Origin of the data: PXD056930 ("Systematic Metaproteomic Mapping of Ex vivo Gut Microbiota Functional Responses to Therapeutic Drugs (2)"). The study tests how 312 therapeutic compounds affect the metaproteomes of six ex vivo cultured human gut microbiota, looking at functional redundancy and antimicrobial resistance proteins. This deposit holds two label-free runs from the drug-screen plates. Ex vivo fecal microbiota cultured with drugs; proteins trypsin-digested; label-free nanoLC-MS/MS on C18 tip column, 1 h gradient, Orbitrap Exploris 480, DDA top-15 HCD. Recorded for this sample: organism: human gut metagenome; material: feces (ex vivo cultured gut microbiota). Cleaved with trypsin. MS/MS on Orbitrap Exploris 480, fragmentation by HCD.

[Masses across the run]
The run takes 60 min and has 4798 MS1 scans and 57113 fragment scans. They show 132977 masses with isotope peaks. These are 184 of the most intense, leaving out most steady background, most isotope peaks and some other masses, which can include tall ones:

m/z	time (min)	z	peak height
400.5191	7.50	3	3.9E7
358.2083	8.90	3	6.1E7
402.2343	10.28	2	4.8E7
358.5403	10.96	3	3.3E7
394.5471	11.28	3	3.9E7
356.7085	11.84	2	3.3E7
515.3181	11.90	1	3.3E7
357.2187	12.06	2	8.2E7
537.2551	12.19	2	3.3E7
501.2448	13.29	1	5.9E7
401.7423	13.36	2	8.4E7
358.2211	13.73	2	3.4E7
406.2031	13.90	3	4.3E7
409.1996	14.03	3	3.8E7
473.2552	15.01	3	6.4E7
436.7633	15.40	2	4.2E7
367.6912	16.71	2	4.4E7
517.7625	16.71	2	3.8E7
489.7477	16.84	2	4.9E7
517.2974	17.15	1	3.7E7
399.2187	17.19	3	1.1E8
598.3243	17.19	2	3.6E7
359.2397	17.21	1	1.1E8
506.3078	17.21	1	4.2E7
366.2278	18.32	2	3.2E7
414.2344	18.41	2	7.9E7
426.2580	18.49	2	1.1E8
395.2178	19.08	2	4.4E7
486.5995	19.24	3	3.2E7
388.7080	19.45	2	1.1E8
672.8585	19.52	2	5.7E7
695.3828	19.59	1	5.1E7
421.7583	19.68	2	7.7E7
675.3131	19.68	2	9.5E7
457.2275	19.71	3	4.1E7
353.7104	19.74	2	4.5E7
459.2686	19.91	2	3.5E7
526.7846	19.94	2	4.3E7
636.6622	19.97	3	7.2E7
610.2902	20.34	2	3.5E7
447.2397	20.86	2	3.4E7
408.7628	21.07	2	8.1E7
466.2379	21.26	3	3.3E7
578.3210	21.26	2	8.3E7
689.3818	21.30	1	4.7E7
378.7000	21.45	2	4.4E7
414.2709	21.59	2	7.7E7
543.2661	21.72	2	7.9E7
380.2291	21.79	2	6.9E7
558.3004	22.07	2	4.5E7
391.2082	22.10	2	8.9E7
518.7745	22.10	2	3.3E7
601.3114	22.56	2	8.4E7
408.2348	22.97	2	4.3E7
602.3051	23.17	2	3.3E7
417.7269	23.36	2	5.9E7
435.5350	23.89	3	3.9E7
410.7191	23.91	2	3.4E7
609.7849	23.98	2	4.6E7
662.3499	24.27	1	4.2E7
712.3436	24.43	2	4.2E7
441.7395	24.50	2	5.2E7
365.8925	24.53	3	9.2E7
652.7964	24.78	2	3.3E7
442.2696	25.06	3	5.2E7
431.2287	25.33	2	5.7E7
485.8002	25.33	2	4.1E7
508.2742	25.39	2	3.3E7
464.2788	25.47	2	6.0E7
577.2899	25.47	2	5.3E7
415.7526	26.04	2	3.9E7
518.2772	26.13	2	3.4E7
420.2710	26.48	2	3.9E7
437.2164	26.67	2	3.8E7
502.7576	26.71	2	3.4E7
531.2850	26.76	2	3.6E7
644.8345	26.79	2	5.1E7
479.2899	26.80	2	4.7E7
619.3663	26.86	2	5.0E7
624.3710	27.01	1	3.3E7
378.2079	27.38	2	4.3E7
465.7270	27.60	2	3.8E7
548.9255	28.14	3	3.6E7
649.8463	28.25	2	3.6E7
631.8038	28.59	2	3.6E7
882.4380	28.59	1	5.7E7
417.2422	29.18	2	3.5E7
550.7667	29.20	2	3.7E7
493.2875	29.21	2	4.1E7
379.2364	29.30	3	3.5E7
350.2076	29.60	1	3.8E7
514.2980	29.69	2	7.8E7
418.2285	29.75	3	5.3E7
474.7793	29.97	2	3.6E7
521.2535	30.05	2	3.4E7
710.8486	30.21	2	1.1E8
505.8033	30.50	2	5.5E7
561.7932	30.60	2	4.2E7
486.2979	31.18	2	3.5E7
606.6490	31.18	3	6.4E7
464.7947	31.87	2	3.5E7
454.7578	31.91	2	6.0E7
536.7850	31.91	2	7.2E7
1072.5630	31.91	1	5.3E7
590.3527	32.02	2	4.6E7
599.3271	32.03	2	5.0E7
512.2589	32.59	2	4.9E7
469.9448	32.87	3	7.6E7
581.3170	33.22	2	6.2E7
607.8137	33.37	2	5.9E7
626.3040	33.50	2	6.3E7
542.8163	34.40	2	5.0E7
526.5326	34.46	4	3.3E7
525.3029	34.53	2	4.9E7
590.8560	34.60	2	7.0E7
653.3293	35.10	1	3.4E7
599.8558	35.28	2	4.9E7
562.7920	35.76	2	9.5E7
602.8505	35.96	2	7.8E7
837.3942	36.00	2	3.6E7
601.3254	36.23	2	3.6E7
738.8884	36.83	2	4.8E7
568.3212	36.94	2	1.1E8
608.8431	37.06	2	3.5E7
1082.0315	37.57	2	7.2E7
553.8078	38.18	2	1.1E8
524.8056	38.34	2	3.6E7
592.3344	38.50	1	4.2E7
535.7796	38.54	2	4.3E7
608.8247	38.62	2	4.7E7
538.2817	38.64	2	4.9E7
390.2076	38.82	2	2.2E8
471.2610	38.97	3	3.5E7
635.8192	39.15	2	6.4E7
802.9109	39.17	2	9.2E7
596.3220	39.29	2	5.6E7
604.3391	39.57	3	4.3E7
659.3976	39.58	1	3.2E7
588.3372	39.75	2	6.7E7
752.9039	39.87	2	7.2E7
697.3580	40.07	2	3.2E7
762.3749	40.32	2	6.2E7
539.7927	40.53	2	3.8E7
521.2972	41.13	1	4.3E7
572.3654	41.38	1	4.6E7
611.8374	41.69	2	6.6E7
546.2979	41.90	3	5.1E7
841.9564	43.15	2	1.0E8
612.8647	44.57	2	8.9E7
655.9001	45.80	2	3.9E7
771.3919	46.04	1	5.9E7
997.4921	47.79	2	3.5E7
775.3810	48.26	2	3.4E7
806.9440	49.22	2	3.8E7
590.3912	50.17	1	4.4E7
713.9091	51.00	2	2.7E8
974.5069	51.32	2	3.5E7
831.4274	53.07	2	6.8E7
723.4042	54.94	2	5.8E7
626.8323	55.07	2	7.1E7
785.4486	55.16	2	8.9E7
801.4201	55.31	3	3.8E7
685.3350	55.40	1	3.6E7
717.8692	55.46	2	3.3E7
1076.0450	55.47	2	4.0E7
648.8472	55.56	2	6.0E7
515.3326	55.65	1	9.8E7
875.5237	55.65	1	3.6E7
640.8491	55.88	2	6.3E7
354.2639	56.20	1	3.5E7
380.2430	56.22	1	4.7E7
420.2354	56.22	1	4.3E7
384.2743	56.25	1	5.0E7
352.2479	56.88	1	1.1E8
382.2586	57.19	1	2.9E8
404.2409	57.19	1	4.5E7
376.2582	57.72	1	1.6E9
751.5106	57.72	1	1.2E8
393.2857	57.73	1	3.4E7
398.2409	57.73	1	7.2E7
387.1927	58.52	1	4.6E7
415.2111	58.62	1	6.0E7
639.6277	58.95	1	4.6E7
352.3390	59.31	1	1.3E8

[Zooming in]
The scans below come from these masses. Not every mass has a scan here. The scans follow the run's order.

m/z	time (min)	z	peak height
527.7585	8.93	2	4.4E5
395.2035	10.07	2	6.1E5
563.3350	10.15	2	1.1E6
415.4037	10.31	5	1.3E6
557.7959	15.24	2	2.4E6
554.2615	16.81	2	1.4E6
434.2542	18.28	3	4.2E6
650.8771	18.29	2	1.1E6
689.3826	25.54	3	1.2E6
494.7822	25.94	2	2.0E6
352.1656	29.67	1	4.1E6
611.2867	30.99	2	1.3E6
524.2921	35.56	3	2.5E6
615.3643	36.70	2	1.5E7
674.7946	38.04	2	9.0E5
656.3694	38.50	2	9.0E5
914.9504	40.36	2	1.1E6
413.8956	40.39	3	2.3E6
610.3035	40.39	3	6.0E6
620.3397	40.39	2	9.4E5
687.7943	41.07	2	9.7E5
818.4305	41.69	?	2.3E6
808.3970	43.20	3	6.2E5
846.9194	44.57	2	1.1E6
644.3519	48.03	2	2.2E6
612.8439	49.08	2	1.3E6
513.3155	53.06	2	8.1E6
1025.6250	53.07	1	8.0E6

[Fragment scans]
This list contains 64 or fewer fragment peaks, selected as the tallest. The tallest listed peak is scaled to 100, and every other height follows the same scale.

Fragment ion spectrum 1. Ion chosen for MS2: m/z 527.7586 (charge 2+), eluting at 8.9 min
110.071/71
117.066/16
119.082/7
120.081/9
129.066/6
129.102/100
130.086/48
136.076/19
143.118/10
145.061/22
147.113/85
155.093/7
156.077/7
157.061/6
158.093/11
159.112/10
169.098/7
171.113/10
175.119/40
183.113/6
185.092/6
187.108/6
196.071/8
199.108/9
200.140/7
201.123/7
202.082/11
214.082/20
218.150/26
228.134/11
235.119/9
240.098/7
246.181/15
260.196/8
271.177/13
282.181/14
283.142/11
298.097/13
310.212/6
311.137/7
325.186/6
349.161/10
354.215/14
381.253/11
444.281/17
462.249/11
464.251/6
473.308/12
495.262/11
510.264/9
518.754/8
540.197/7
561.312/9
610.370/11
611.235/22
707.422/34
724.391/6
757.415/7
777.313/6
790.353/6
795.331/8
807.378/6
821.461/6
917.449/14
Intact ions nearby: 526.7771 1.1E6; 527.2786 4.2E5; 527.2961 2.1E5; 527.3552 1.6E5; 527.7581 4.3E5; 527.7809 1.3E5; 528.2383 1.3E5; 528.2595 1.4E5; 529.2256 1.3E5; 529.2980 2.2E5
Peptide call: HC(+57.02)NQAPSLK - 99%
Annotation: imm. H at 110.071; y1-H2O+ at 129.102; y1-NH3+ at 130.086; y1+ at 147.113; y2+ at 260.196; b2+ at 298.097; y4+ at 444.281; p-H2O++ at 518.754; b4+ at 540.197; b5+ at 611.235; y7+ at 757.415; b7-H2O+ at 777.313; y8+ at 917.449

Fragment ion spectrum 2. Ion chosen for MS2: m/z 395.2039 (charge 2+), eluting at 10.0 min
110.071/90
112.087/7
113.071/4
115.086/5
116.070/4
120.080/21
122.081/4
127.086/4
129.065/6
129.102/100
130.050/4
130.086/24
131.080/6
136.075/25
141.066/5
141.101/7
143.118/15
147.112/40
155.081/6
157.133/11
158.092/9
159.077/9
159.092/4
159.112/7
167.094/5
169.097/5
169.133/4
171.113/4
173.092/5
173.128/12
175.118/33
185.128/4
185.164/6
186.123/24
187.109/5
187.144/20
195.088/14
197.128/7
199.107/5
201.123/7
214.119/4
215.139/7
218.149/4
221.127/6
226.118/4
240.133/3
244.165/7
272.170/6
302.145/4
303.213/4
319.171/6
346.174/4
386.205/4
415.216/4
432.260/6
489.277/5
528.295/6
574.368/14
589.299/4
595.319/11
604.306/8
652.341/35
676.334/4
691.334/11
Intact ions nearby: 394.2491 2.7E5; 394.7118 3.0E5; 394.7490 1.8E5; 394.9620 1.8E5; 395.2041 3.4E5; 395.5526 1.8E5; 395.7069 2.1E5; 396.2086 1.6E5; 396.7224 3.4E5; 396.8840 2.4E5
Peptide call: HGYLSGR - 98%
Annotation: imm. H at 110.071; imm. R-NH3 at 112.087; imm. Y at 136.075; y1-NH3+ at 158.092; a2+ at 167.094; y1+ at 175.118; b2+ at 195.088; y3-NH3+ at 302.145; y3+ at 319.171; p-H2O++ at 386.205; y4+ at 432.260; y5+ at 595.319; y6+ at 652.341

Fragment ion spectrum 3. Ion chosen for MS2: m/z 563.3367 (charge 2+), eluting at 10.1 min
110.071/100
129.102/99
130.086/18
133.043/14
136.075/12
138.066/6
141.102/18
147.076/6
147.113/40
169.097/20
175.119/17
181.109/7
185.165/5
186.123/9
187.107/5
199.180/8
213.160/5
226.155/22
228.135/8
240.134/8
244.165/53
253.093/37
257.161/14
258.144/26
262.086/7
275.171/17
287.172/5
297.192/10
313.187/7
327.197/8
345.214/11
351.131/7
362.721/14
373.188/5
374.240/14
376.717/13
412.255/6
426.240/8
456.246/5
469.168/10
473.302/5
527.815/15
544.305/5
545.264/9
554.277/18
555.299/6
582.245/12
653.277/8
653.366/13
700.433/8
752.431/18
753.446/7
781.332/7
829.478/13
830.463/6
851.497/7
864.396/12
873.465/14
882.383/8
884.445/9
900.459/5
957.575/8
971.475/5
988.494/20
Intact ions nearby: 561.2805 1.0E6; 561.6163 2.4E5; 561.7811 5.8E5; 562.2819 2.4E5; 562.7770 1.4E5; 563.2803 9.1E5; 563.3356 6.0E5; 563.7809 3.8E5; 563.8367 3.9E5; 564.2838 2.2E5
Peptide call: KPAEAALGLGAK - 75%
Annotation: y1-H2O+ at 129.102; y1-NH3+ at 130.086; y1+ at 147.113; b2+ at 226.155; y3-H2O+ at 257.161; y3-NH3+ at 258.144; y3+ at 275.171; b3+ at 297.192; y8+ at 700.433; y9+ at 829.478; b9+ at 851.497

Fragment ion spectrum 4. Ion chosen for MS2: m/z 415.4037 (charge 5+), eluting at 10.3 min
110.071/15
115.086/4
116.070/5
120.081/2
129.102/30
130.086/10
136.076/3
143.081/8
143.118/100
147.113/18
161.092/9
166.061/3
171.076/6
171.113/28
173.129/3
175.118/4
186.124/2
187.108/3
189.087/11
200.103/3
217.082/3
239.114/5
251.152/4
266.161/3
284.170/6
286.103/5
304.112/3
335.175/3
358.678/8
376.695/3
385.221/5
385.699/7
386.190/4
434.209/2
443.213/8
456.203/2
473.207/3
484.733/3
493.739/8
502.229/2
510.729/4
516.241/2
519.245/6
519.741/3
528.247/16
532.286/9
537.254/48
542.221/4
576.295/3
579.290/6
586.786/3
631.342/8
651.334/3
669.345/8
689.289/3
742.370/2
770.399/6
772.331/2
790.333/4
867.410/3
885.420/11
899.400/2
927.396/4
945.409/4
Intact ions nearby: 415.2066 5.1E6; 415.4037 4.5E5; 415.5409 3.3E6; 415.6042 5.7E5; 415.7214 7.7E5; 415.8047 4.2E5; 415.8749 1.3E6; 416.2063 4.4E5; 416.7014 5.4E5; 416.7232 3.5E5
Peptide call: no peptide assigned

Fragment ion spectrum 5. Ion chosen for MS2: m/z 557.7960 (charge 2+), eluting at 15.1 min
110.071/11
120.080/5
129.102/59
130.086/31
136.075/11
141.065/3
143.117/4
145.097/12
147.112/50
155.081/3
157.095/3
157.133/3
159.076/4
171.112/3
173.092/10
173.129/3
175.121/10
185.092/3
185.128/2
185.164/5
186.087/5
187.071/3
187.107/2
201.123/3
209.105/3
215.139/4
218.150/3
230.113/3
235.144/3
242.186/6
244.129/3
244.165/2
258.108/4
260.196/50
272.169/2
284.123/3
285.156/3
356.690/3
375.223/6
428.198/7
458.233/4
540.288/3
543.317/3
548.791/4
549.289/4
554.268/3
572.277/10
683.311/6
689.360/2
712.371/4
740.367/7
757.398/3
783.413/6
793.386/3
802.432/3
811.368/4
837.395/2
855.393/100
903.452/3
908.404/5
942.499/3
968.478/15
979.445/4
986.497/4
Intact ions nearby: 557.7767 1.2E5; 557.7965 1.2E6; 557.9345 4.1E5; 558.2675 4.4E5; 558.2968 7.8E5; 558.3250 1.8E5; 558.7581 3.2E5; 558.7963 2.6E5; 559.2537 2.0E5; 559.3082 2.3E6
Peptide call: TAERNPADLK - 99%
Annotation: y1-H2O+ at 129.102; y1-NH3+ at 130.086; a2+ at 145.097; y1+ at 147.112; b2-H2O+ at 155.081; internal AD-CO at 159.076; b2+ at 173.092; internal AD at 187.071; y2-H2O+ at 242.186; y2+ at 260.196; b3-H2O+ at 284.123; y3+ at 375.223; b8++ at 428.198; b4+ at 458.233; y5+ at 543.317; p-H2O++ at 548.791; p-H2O++ M+1 at 549.289; b5-H2O+ at 554.268; b5+ at 572.277; a7+ at 712.371; b7+ at 740.367; b8+ at 855.393; y8+ at 942.499; b9+ at 968.478

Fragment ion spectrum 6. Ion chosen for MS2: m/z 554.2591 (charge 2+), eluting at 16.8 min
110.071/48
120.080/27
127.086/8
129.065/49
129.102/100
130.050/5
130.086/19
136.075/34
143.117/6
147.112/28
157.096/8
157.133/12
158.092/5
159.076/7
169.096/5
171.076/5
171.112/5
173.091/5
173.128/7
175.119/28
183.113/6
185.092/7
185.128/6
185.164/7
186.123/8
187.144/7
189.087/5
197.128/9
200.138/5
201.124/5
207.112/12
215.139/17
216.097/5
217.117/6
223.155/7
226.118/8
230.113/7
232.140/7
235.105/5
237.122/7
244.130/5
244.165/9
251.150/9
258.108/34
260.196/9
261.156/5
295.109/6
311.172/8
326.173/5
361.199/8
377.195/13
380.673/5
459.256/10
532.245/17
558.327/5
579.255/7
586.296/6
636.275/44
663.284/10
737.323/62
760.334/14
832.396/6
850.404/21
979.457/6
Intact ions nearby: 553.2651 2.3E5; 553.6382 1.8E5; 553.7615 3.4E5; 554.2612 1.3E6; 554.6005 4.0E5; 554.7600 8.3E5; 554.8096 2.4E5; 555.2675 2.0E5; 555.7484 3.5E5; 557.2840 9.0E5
Peptide call: GAELTGSDMAR - 99%
Annotation: b2+ at 129.065; y1-NH3+ at 158.092; y1+ at 175.119; a3+ at 230.113; b3+ at 258.108; y3+ at 377.195; y5+ at 579.255; y6+ at 636.275; y7+ at 737.323; y8-H2O+ at 832.396; y8+ at 850.404; y9+ at 979.457

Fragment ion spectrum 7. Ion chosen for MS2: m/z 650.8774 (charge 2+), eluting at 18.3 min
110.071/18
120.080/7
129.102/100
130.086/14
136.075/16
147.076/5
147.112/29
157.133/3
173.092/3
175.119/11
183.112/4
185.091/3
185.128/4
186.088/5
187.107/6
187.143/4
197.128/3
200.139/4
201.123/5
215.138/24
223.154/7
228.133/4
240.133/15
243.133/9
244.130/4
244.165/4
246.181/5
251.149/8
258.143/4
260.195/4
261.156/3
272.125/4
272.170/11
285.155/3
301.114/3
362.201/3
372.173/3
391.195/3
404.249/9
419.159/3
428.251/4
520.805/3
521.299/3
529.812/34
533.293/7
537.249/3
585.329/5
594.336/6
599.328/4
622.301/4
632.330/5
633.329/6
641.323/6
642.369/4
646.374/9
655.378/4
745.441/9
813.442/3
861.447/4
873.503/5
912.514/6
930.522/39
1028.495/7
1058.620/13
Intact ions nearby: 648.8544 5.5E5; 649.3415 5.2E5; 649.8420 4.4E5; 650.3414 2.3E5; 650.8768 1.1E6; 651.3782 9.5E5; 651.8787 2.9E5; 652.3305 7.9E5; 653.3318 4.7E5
Peptide call: LEKGQVLEGTVK - 99%
Annotation: y1-H2O+ at 129.102; y1-NH3+ at 130.086; y1+ at 147.112; internal TV-H2O at 183.112; internal GQ at 186.088; internal QV-CO at 200.139; internal TV at 201.123; a2+ at 215.138; internal QV at 228.133; internal EK-H2O at 240.133; b2+ at 243.133; y2+ at 246.181; internal EK at 258.143; internal GQV at 285.155; y4+ at 404.249; b4+ at 428.251; y10-H2O++ at 520.805; y10-NH3++ at 521.299; y10++ at 529.812; y5+ at 533.293; y11-H2O++ at 585.329; y11++ at 594.336; p-NH3++ at 642.369; y6+ at 646.374; b6+ at 655.378; y7+ at 745.441; y8+ at 873.503; y9-H2O+ at 912.514; y9+ at 930.522; y10+ at 1058.620

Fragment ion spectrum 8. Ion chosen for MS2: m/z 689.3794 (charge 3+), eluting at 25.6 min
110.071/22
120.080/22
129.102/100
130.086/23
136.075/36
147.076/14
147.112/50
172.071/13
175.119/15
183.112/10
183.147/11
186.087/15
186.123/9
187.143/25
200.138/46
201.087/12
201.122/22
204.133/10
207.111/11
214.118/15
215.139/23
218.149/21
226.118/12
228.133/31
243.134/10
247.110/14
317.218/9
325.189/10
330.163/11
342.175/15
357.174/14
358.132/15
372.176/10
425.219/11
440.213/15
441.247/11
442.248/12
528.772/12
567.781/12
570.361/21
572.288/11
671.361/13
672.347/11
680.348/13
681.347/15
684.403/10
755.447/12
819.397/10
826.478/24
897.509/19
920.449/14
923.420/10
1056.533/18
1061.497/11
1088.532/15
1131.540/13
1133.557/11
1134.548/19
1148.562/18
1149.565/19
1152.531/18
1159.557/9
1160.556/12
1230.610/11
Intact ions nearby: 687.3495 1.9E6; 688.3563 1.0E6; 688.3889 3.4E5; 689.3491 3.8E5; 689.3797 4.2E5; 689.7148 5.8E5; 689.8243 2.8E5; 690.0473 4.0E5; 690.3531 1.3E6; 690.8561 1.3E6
Peptide call: LTDLQQKDNLAAANPQVVK - 99%
Annotation: y1-H2O+ at 129.102; y1-NH3+ at 130.086; y1+ at 147.112; a2+ at 187.143; internal AAA at 214.118; b2+ at 215.139; internal PQV at 325.189; b3+ at 330.163; internal DLQ at 357.174; b9++ at 528.772; y5+ at 570.361; b6-H2O+ at 681.347; y6+ at 684.403; y7+ at 755.447; y8+ at 826.478; y9+ at 897.509; b9+ at 1056.533

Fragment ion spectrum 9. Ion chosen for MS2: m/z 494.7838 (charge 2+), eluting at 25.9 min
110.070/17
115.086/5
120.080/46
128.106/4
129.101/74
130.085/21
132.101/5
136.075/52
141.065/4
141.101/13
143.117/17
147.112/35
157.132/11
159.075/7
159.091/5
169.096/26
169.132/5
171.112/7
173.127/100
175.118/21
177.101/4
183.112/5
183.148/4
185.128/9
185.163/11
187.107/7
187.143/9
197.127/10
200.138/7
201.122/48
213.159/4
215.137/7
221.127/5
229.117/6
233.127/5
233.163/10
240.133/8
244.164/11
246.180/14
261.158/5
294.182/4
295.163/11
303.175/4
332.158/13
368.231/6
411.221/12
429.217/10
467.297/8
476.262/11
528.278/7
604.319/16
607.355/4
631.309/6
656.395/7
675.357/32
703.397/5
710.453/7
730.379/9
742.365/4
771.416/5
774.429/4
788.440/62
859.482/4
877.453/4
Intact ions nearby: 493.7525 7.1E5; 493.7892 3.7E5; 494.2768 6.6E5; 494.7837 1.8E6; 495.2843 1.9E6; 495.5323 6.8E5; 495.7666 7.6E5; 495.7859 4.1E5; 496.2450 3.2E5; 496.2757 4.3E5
Peptide call: TVLAQAMVR - 99%
Annotation: a2+ at 173.127; y1+ at 175.118; b2-H2O+ at 183.112; b2+ at 201.122; y4+ at 476.262; y5+ at 604.319; y6+ at 675.357; y7-NH3+ at 771.416; y7+ at 788.440

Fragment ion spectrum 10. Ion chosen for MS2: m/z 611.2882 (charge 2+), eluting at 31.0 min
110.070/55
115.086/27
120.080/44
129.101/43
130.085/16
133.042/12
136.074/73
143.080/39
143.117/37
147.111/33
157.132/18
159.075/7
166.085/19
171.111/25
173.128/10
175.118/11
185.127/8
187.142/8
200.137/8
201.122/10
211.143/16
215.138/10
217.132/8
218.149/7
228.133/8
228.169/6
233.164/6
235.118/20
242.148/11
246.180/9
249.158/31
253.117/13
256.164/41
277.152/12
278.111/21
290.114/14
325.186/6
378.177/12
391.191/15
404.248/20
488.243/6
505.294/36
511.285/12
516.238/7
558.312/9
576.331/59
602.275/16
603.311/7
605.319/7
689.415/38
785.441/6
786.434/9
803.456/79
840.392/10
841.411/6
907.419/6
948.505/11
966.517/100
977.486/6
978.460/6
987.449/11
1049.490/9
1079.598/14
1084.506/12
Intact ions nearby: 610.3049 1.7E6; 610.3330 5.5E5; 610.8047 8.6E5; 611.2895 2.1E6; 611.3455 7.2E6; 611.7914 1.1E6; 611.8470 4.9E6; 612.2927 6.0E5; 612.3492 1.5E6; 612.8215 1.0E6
Peptide call: HPFDSFIC(+57.02)AK - 99%
Annotation: imm. H at 110.070; imm. F at 120.080; y1-H2O+ at 129.101; y1-NH3+ at 130.085; imm. C(cam) at 133.042; y1+ at 147.111; y2-H2O+ at 200.137; y2-NH3+ at 201.122; y2+ at 218.149; b2+ at 235.118; y3+ at 378.177; p-H2O++ at 602.275; y7+ at 840.392; y8+ at 987.449; y9+ at 1084.506

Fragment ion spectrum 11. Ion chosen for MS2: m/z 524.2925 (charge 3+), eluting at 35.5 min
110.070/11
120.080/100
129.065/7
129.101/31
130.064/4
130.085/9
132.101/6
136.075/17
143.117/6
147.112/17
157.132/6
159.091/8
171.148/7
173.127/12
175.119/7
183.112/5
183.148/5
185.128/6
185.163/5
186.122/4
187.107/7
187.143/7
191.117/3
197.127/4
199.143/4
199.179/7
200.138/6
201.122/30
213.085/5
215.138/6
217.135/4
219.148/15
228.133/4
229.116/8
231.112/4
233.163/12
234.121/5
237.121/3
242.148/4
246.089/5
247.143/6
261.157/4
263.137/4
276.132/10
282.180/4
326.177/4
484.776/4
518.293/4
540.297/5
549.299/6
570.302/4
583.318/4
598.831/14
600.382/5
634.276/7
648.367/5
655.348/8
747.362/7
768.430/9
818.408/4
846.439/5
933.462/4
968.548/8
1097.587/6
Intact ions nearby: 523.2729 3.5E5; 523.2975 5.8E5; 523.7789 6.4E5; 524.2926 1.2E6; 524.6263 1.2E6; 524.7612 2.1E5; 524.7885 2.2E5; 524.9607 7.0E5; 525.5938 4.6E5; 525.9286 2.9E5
Peptide call: GAFVVESILHDQKK - 99%
Annotation: imm. H at 110.070; imm. F at 120.080; b2+ at 129.065; y1-H2O+ at 129.101; y1-NH3+ at 130.085; y1+ at 147.112; internal VV-CO at 171.148; internal SI-CO at 173.127; internal SI-H2O at 183.112; internal VV at 199.143; internal SI at 201.122; internal FV-CO at 219.148; internal VE at 229.116; internal FV at 247.143; b3+ at 276.132; y8++ at 484.776; y4+ at 518.293; y9-H2O++ at 540.297; y9++ at 549.299; y10++ at 598.831; y11++ at 648.367; y5+ at 655.348; y6+ at 768.430; y8+ at 968.548; y9+ at 1097.587

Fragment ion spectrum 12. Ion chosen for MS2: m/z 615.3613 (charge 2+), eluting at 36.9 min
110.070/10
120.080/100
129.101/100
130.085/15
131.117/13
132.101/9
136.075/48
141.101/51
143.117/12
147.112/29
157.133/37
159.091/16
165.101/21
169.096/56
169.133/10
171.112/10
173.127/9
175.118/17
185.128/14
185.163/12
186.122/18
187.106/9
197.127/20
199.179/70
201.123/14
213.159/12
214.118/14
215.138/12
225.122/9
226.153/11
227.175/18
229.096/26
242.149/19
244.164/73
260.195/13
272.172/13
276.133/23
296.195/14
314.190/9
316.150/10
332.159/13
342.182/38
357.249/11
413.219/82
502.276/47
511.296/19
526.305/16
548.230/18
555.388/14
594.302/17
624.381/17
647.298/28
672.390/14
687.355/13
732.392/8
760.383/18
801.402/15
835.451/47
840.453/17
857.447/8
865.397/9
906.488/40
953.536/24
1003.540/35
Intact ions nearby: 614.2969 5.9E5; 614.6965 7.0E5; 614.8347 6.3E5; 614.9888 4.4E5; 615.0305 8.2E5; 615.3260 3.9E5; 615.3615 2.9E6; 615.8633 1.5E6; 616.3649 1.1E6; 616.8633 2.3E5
Peptide call: LIPAYSEVLPK - 99%
Annotation: y1-H2O+ at 129.101; y1-NH3+ at 130.085; imm. Y at 136.075; y1+ at 147.112; a2+ at 199.179; y2-H2O+ at 226.153; b2+ at 227.175; y2+ at 244.164; internal SEV at 316.150; internal PAY at 332.159; y3+ at 357.249; y9++ at 502.276; internal PAYSE at 548.230; internal PAYSEV at 647.298; y6+ at 672.390; y7+ at 835.451; y8+ at 906.488; y9+ at 1003.540

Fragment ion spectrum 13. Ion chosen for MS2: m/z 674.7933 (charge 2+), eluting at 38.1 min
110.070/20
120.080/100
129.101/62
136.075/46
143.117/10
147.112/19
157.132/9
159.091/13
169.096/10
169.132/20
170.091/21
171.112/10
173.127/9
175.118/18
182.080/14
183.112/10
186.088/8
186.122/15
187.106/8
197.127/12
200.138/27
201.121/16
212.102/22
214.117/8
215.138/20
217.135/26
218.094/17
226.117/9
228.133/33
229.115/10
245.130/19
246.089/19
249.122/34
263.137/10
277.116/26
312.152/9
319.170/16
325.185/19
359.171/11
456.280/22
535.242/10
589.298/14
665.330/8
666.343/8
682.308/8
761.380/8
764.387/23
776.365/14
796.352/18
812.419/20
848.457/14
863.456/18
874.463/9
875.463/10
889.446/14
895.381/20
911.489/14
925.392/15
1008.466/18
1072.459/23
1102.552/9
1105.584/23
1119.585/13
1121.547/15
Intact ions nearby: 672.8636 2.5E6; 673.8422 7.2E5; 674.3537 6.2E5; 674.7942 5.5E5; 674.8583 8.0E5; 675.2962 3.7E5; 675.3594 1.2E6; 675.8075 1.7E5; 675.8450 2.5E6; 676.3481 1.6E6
Peptide call: FEFENFTDGSR - 98%
Annotation: imm. F at 120.080; y1+ at 175.118; a2+ at 249.122; b2+ at 277.116; y3+ at 319.170; y5+ at 535.242; y6+ at 682.308; y7+ at 796.352; y8+ at 925.392; y9+ at 1072.459

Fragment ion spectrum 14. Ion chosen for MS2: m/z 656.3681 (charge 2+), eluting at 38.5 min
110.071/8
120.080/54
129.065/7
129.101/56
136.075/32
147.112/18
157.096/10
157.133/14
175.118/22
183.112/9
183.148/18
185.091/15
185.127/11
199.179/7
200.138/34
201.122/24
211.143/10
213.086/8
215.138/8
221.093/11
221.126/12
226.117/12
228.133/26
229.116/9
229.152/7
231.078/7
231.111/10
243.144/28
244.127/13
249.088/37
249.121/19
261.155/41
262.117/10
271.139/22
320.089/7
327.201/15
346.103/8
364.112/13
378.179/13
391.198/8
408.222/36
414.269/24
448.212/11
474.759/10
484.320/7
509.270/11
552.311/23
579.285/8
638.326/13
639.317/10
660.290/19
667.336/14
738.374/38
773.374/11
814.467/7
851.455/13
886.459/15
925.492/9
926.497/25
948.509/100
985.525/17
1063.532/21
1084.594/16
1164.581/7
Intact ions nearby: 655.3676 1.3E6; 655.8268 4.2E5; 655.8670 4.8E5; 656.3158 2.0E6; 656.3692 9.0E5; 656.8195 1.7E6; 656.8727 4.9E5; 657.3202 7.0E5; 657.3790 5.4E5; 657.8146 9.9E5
Peptide call: NIVVLLPDTGDR - 99%
Annotation: y1+ at 175.118; a2+ at 200.138; b2+ at 228.133; b3+ at 327.201; y4+ at 448.212; y6+ at 660.290; y7+ at 773.374; y8+ at 886.459; y9+ at 985.525; y10+ at 1084.594
Probably mixed in: M(+15.99)TDPIADYLTR (2+), giving b2+ at 249.088; y4+ at 552.311; y5+ at 667.336; y6+ at 738.374; y7+ at 851.455; y8+ at 948.509; y9+ at 1063.532; y10+ at 1164.581

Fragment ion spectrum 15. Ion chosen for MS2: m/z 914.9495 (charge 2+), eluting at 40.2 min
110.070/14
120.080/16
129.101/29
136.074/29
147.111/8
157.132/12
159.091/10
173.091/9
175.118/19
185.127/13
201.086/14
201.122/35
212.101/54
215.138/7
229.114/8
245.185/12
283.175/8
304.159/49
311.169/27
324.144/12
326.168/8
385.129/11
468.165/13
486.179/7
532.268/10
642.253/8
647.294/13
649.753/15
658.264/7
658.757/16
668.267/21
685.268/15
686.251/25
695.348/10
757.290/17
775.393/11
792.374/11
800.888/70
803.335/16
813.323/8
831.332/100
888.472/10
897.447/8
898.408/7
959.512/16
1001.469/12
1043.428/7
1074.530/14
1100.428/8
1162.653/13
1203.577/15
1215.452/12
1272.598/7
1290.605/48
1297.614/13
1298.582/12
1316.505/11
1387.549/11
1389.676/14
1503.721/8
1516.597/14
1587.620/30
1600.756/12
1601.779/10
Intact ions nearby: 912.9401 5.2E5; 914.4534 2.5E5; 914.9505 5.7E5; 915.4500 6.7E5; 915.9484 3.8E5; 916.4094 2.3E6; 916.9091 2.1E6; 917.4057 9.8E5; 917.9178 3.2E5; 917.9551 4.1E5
Peptide call: DIPNVSEDALKDLDER - 99%
Annotation: y1+ at 175.118; a2+ at 201.122; b2+ at 229.114; y2+ at 304.159; internal PNV at 311.169; b3+ at 326.168; y4+ at 532.268; y5+ at 647.294; y12++ at 695.348; y6+ at 775.393; y14-NH3++ at 792.374; y14++ at 800.888; y7+ at 888.472; y8+ at 959.512; y9+ at 1074.530; y10+ at 1203.577; y11-H2O+ at 1272.598; y11+ at 1290.605; b12+ at 1297.614; y12+ at 1389.676; y13+ at 1503.721; y14+ at 1600.756

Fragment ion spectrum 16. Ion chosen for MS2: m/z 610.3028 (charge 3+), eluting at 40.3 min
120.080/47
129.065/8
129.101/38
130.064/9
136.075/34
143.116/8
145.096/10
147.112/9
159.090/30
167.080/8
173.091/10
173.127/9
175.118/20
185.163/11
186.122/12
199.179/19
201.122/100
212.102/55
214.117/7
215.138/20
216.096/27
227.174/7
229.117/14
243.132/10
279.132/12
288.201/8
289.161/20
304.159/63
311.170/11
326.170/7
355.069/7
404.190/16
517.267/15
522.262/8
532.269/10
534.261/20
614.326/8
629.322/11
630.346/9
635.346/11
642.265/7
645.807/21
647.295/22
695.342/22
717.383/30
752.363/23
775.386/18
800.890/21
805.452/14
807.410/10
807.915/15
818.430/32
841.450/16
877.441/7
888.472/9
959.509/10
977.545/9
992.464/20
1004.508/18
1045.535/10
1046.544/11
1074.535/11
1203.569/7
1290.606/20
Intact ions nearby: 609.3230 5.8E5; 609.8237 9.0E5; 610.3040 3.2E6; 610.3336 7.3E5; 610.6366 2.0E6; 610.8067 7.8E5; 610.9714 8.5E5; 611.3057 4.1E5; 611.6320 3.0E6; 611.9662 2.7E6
The same neutral mass as scan 15, in a different charge state and at about the same time. The peaks in common include scan 15's y6+, y7+, y8+, y9+, y10+, y11+, y12++ and y14++.
Peptide call: DIPNVSEDALKDLDER - 99%
Annotation: y1+ at 175.118; a2+ at 201.122; b2+ at 229.117; y2+ at 304.159; internal PNV at 311.170; b3+ at 326.170; y4+ at 532.269; y14+++ at 534.261; internal PNVSED at 642.265; y11++ at 645.807; y5+ at 647.295; y12++ at 695.342; y13++ at 752.363; y6+ at 775.386; y14++ at 800.890; y7+ at 888.472; y8+ at 959.509; y9+ at 1074.535; y10+ at 1203.569; y11+ at 1290.606

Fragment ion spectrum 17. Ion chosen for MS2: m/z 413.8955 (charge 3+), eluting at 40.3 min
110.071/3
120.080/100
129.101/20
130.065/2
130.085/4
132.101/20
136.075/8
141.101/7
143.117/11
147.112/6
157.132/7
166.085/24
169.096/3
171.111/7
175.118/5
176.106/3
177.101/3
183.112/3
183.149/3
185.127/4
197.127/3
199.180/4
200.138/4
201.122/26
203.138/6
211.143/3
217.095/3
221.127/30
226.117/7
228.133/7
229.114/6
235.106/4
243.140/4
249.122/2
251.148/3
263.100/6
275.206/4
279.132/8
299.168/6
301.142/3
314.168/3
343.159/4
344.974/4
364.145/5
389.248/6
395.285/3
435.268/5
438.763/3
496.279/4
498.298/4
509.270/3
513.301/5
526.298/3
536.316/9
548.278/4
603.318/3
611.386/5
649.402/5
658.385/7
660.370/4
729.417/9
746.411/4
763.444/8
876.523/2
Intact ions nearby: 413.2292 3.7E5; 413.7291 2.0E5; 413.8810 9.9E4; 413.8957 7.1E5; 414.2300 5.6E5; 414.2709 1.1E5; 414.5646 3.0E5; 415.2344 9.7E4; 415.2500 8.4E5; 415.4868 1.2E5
Peptide call: TFDLNLFNKK - 99%
Annotation: imm. F at 120.080; y1-H2O+ at 129.101; y1-NH3+ at 130.085; y1+ at 147.112; a2+ at 221.127; b2+ at 249.122; y2+ at 275.206; internal DLN at 343.159; b3+ at 364.145; y3+ at 389.248; y7++ at 438.763; y8++ at 496.279; y4+ at 536.316; y5+ at 649.402; y6-NH3+ at 746.411; y6+ at 763.444; y7+ at 876.523

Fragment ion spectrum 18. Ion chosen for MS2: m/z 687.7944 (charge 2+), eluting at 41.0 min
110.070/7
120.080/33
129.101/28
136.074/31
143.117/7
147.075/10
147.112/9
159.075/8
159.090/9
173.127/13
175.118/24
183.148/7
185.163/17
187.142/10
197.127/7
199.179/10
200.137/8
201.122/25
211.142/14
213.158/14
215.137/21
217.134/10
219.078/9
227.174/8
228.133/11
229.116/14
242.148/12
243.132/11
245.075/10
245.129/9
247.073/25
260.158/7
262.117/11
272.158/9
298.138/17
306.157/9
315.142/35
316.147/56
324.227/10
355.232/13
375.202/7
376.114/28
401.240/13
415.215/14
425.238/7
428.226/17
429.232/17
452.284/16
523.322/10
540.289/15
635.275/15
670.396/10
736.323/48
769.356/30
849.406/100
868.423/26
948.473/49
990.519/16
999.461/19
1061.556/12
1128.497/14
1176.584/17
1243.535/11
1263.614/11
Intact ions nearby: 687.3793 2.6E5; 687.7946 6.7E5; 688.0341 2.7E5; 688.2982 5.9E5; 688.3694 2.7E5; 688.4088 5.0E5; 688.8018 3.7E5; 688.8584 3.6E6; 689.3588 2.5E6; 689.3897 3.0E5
Peptide call: MDEMVNDFAFR - 99%
Annotation: imm. F at 120.080; y1+ at 175.118; a2+ at 219.078; b2+ at 247.073; b3+ at 376.114; y4+ at 540.289; y6+ at 769.356; y7+ at 868.423; y8+ at 999.461; y9+ at 1128.497; y10+ at 1243.535

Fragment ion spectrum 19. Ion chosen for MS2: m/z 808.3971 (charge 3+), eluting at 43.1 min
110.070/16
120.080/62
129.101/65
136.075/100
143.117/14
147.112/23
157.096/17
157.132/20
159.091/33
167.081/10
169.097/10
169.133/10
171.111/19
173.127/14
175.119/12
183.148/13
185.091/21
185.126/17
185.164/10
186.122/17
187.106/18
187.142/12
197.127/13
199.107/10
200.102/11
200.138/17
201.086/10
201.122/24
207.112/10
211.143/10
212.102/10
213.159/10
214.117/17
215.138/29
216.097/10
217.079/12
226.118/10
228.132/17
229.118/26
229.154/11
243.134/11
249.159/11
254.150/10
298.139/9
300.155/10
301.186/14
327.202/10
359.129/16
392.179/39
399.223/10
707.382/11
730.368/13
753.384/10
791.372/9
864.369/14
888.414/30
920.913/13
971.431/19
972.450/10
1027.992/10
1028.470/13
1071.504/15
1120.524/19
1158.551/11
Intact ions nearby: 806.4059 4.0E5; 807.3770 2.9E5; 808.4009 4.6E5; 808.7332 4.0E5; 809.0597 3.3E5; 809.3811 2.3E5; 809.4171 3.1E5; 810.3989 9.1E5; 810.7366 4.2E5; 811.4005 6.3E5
Peptide call: LAPSLTLGC(+57.02)GSWGGNSISENVGPK plus a sodium ion in place of a proton (+21.982 Da), site not determined - 40%
Annotation: y1-H2O+ at 129.101; y1+ at 147.112; a2+ at 157.132; imm. W at 159.091; b2+ at 185.126; y3+ at 301.186; y17++ at 864.369; y18++ at 920.913; y19++ at 971.431; y20++ at 1027.992; y21++ at 1071.504

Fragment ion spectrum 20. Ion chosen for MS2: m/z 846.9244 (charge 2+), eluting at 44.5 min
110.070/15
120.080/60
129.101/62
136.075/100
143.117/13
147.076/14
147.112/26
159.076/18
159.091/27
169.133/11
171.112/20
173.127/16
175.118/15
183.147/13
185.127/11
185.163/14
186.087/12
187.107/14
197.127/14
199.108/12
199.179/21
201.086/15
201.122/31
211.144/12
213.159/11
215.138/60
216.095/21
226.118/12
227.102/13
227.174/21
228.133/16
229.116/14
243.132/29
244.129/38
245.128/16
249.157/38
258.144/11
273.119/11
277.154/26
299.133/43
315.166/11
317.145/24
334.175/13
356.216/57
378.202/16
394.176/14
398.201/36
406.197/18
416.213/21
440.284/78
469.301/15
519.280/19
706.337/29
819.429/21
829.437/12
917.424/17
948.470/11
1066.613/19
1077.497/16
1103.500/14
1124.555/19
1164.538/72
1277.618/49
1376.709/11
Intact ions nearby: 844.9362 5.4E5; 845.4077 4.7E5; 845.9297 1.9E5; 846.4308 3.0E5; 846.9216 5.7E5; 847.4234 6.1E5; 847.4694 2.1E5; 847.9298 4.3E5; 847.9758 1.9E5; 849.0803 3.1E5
Peptide call: TGGTVISEEIGMELEK - 99%
Annotation: y1-H2O+ at 129.101; y1+ at 147.112; b2+ at 159.076; b3+ at 216.095; y2-H2O+ at 258.144; b4-H2O+ at 299.133; internal GGTV at 315.166; b4+ at 317.145; b5-H2O+ at 398.201; b5+ at 416.213; y6+ at 706.337; y7+ at 819.429; y8+ at 948.470; y9+ at 1077.497; y10+ at 1164.538; y11+ at 1277.618; y12+ at 1376.709

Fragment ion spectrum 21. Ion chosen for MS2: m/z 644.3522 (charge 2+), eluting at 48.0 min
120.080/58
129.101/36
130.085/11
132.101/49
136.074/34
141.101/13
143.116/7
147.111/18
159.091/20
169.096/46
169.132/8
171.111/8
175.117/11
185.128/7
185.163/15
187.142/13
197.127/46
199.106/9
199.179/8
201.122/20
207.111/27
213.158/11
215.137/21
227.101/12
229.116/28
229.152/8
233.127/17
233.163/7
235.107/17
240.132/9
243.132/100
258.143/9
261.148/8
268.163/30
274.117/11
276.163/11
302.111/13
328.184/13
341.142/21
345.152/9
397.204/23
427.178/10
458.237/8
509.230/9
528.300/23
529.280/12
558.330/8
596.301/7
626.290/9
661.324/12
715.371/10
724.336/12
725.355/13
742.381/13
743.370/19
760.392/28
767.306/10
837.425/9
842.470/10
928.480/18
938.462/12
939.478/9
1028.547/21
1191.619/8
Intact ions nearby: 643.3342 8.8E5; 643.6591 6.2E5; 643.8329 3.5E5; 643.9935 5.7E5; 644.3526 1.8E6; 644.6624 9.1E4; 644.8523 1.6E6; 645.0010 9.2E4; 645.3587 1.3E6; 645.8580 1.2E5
Peptide call: FGGTLANVPAVEL - 90%
Annotation: imm. F at 120.080; y1+ at 132.101; y2-H2O+ at 243.132; internal VPA at 268.163; b4-H2O+ at 345.152; internal PAVE at 397.204; b5-H2O+ at 458.237; y5+ at 528.300; b7+ at 661.324; b8-H2O+ at 742.381; b8-NH3+ at 743.370; b8+ at 760.392; b10+ at 928.480

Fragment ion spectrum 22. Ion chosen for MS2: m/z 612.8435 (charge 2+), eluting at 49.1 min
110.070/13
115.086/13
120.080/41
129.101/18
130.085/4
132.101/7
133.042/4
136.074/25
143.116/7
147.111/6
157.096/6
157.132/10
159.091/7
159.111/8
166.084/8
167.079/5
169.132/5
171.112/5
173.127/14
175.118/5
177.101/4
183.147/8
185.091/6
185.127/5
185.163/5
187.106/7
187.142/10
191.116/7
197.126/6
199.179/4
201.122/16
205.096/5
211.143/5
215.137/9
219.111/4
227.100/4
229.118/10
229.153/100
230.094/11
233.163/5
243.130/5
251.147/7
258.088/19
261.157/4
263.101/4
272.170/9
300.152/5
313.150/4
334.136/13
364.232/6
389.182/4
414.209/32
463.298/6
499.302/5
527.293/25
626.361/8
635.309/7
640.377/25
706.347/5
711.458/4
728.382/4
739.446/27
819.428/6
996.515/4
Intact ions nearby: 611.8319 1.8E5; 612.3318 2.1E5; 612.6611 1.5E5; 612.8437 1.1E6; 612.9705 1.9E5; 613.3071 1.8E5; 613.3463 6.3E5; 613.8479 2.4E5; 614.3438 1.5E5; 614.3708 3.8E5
Peptide call: YIHILVPC(+57.02)PL - 99%
Annotation: imm. H at 110.070; y1+ at 132.101; imm. C(cam) at 133.042; imm. Y at 136.074; y2-H2O+ at 211.143; y2+ at 229.153; internal IHI at 364.232; y3+ at 389.182; b3+ at 414.209; internal HILV at 463.298; a4+ at 499.302; b4+ at 527.293; b5+ at 640.377; b6+ at 739.446

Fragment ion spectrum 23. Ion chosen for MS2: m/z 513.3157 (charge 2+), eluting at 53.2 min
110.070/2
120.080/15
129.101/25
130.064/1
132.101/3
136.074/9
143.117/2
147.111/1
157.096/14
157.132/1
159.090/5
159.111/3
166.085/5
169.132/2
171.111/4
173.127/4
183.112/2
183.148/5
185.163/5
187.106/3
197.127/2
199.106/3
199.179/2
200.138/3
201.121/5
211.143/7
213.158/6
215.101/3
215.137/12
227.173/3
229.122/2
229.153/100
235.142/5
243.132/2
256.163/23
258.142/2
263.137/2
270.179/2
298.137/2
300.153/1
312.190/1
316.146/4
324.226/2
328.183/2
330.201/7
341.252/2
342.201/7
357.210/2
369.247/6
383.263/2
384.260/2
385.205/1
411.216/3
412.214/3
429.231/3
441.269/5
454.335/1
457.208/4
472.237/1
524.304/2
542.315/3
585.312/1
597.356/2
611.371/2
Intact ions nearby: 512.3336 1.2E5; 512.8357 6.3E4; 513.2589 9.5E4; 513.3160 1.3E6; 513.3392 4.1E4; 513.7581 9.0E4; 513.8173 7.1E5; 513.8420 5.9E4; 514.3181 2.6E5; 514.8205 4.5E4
Peptide call: GVVLLDVTPL - 99%
Annotation: a2+ at 129.101; y1+ at 132.101; b2+ at 157.096; internal TP-CO at 171.111; internal VT-CO at 173.127; internal VT-H2O at 183.112; internal VL-CO at 185.163; internal DV-CO at 187.106; internal TP at 199.106; internal LL-CO at 199.179; internal VT at 201.121; y2-H2O+ at 211.143; internal VL at 213.158; internal DV at 215.101; internal LL at 227.173; y2+ at 229.153; b3+ at 256.163; internal DVT-H2O at 298.137; y3-H2O+ at 312.190; internal DVT at 316.146; internal LDV at 328.183; y3+ at 330.201; a4+ at 341.252; internal LLD at 342.201; b4+ at 369.247; internal LDVT at 429.231; internal VLLD at 441.269; b6+ at 597.356

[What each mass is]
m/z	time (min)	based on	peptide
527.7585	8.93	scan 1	HC(+57.02)NQAPSLK
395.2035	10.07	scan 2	HGYLSGR
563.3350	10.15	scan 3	KPAEAALGLGAK (uncertain)
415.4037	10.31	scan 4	unassigned
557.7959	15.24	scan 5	TAERNPADLK
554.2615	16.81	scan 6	GAELTGSDMAR
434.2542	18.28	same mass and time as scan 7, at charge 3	LEKGQVLEGTVK
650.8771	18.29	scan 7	LEKGQVLEGTVK
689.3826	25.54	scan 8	LTDLQQKDNLAAANPQVVK
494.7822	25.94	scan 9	TVLAQAMVR
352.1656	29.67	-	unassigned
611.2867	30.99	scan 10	HPFDSFIC(+57.02)AK
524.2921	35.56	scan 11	GAFVVESILHDQKK
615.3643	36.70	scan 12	LIPAYSEVLPK
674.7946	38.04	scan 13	FEFENFTDGSR
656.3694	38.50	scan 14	NIVVLLPDTGDR
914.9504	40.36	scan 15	DIPNVSEDALKDLDER
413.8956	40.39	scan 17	TFDLNLFNKK
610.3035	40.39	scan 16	DIPNVSEDALKDLDER
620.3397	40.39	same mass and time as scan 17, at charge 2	TFDLNLFNKK
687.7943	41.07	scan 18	MDEMVNDFAFR
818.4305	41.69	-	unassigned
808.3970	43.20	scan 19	LAPSLTLGC(+57.02)GSWGGNSISENVGPK with a sodium ion in place of a proton (+21.982 Da); the site is not settled (only a guess)
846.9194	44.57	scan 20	TGGTVISEEIGMELEK
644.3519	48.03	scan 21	FGGTLANVPAVEL
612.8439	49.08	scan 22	YIHILVPC(+57.02)PL
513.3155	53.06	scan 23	GVVLLDVTPL
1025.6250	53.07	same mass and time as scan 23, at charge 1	GVVLLDVTPL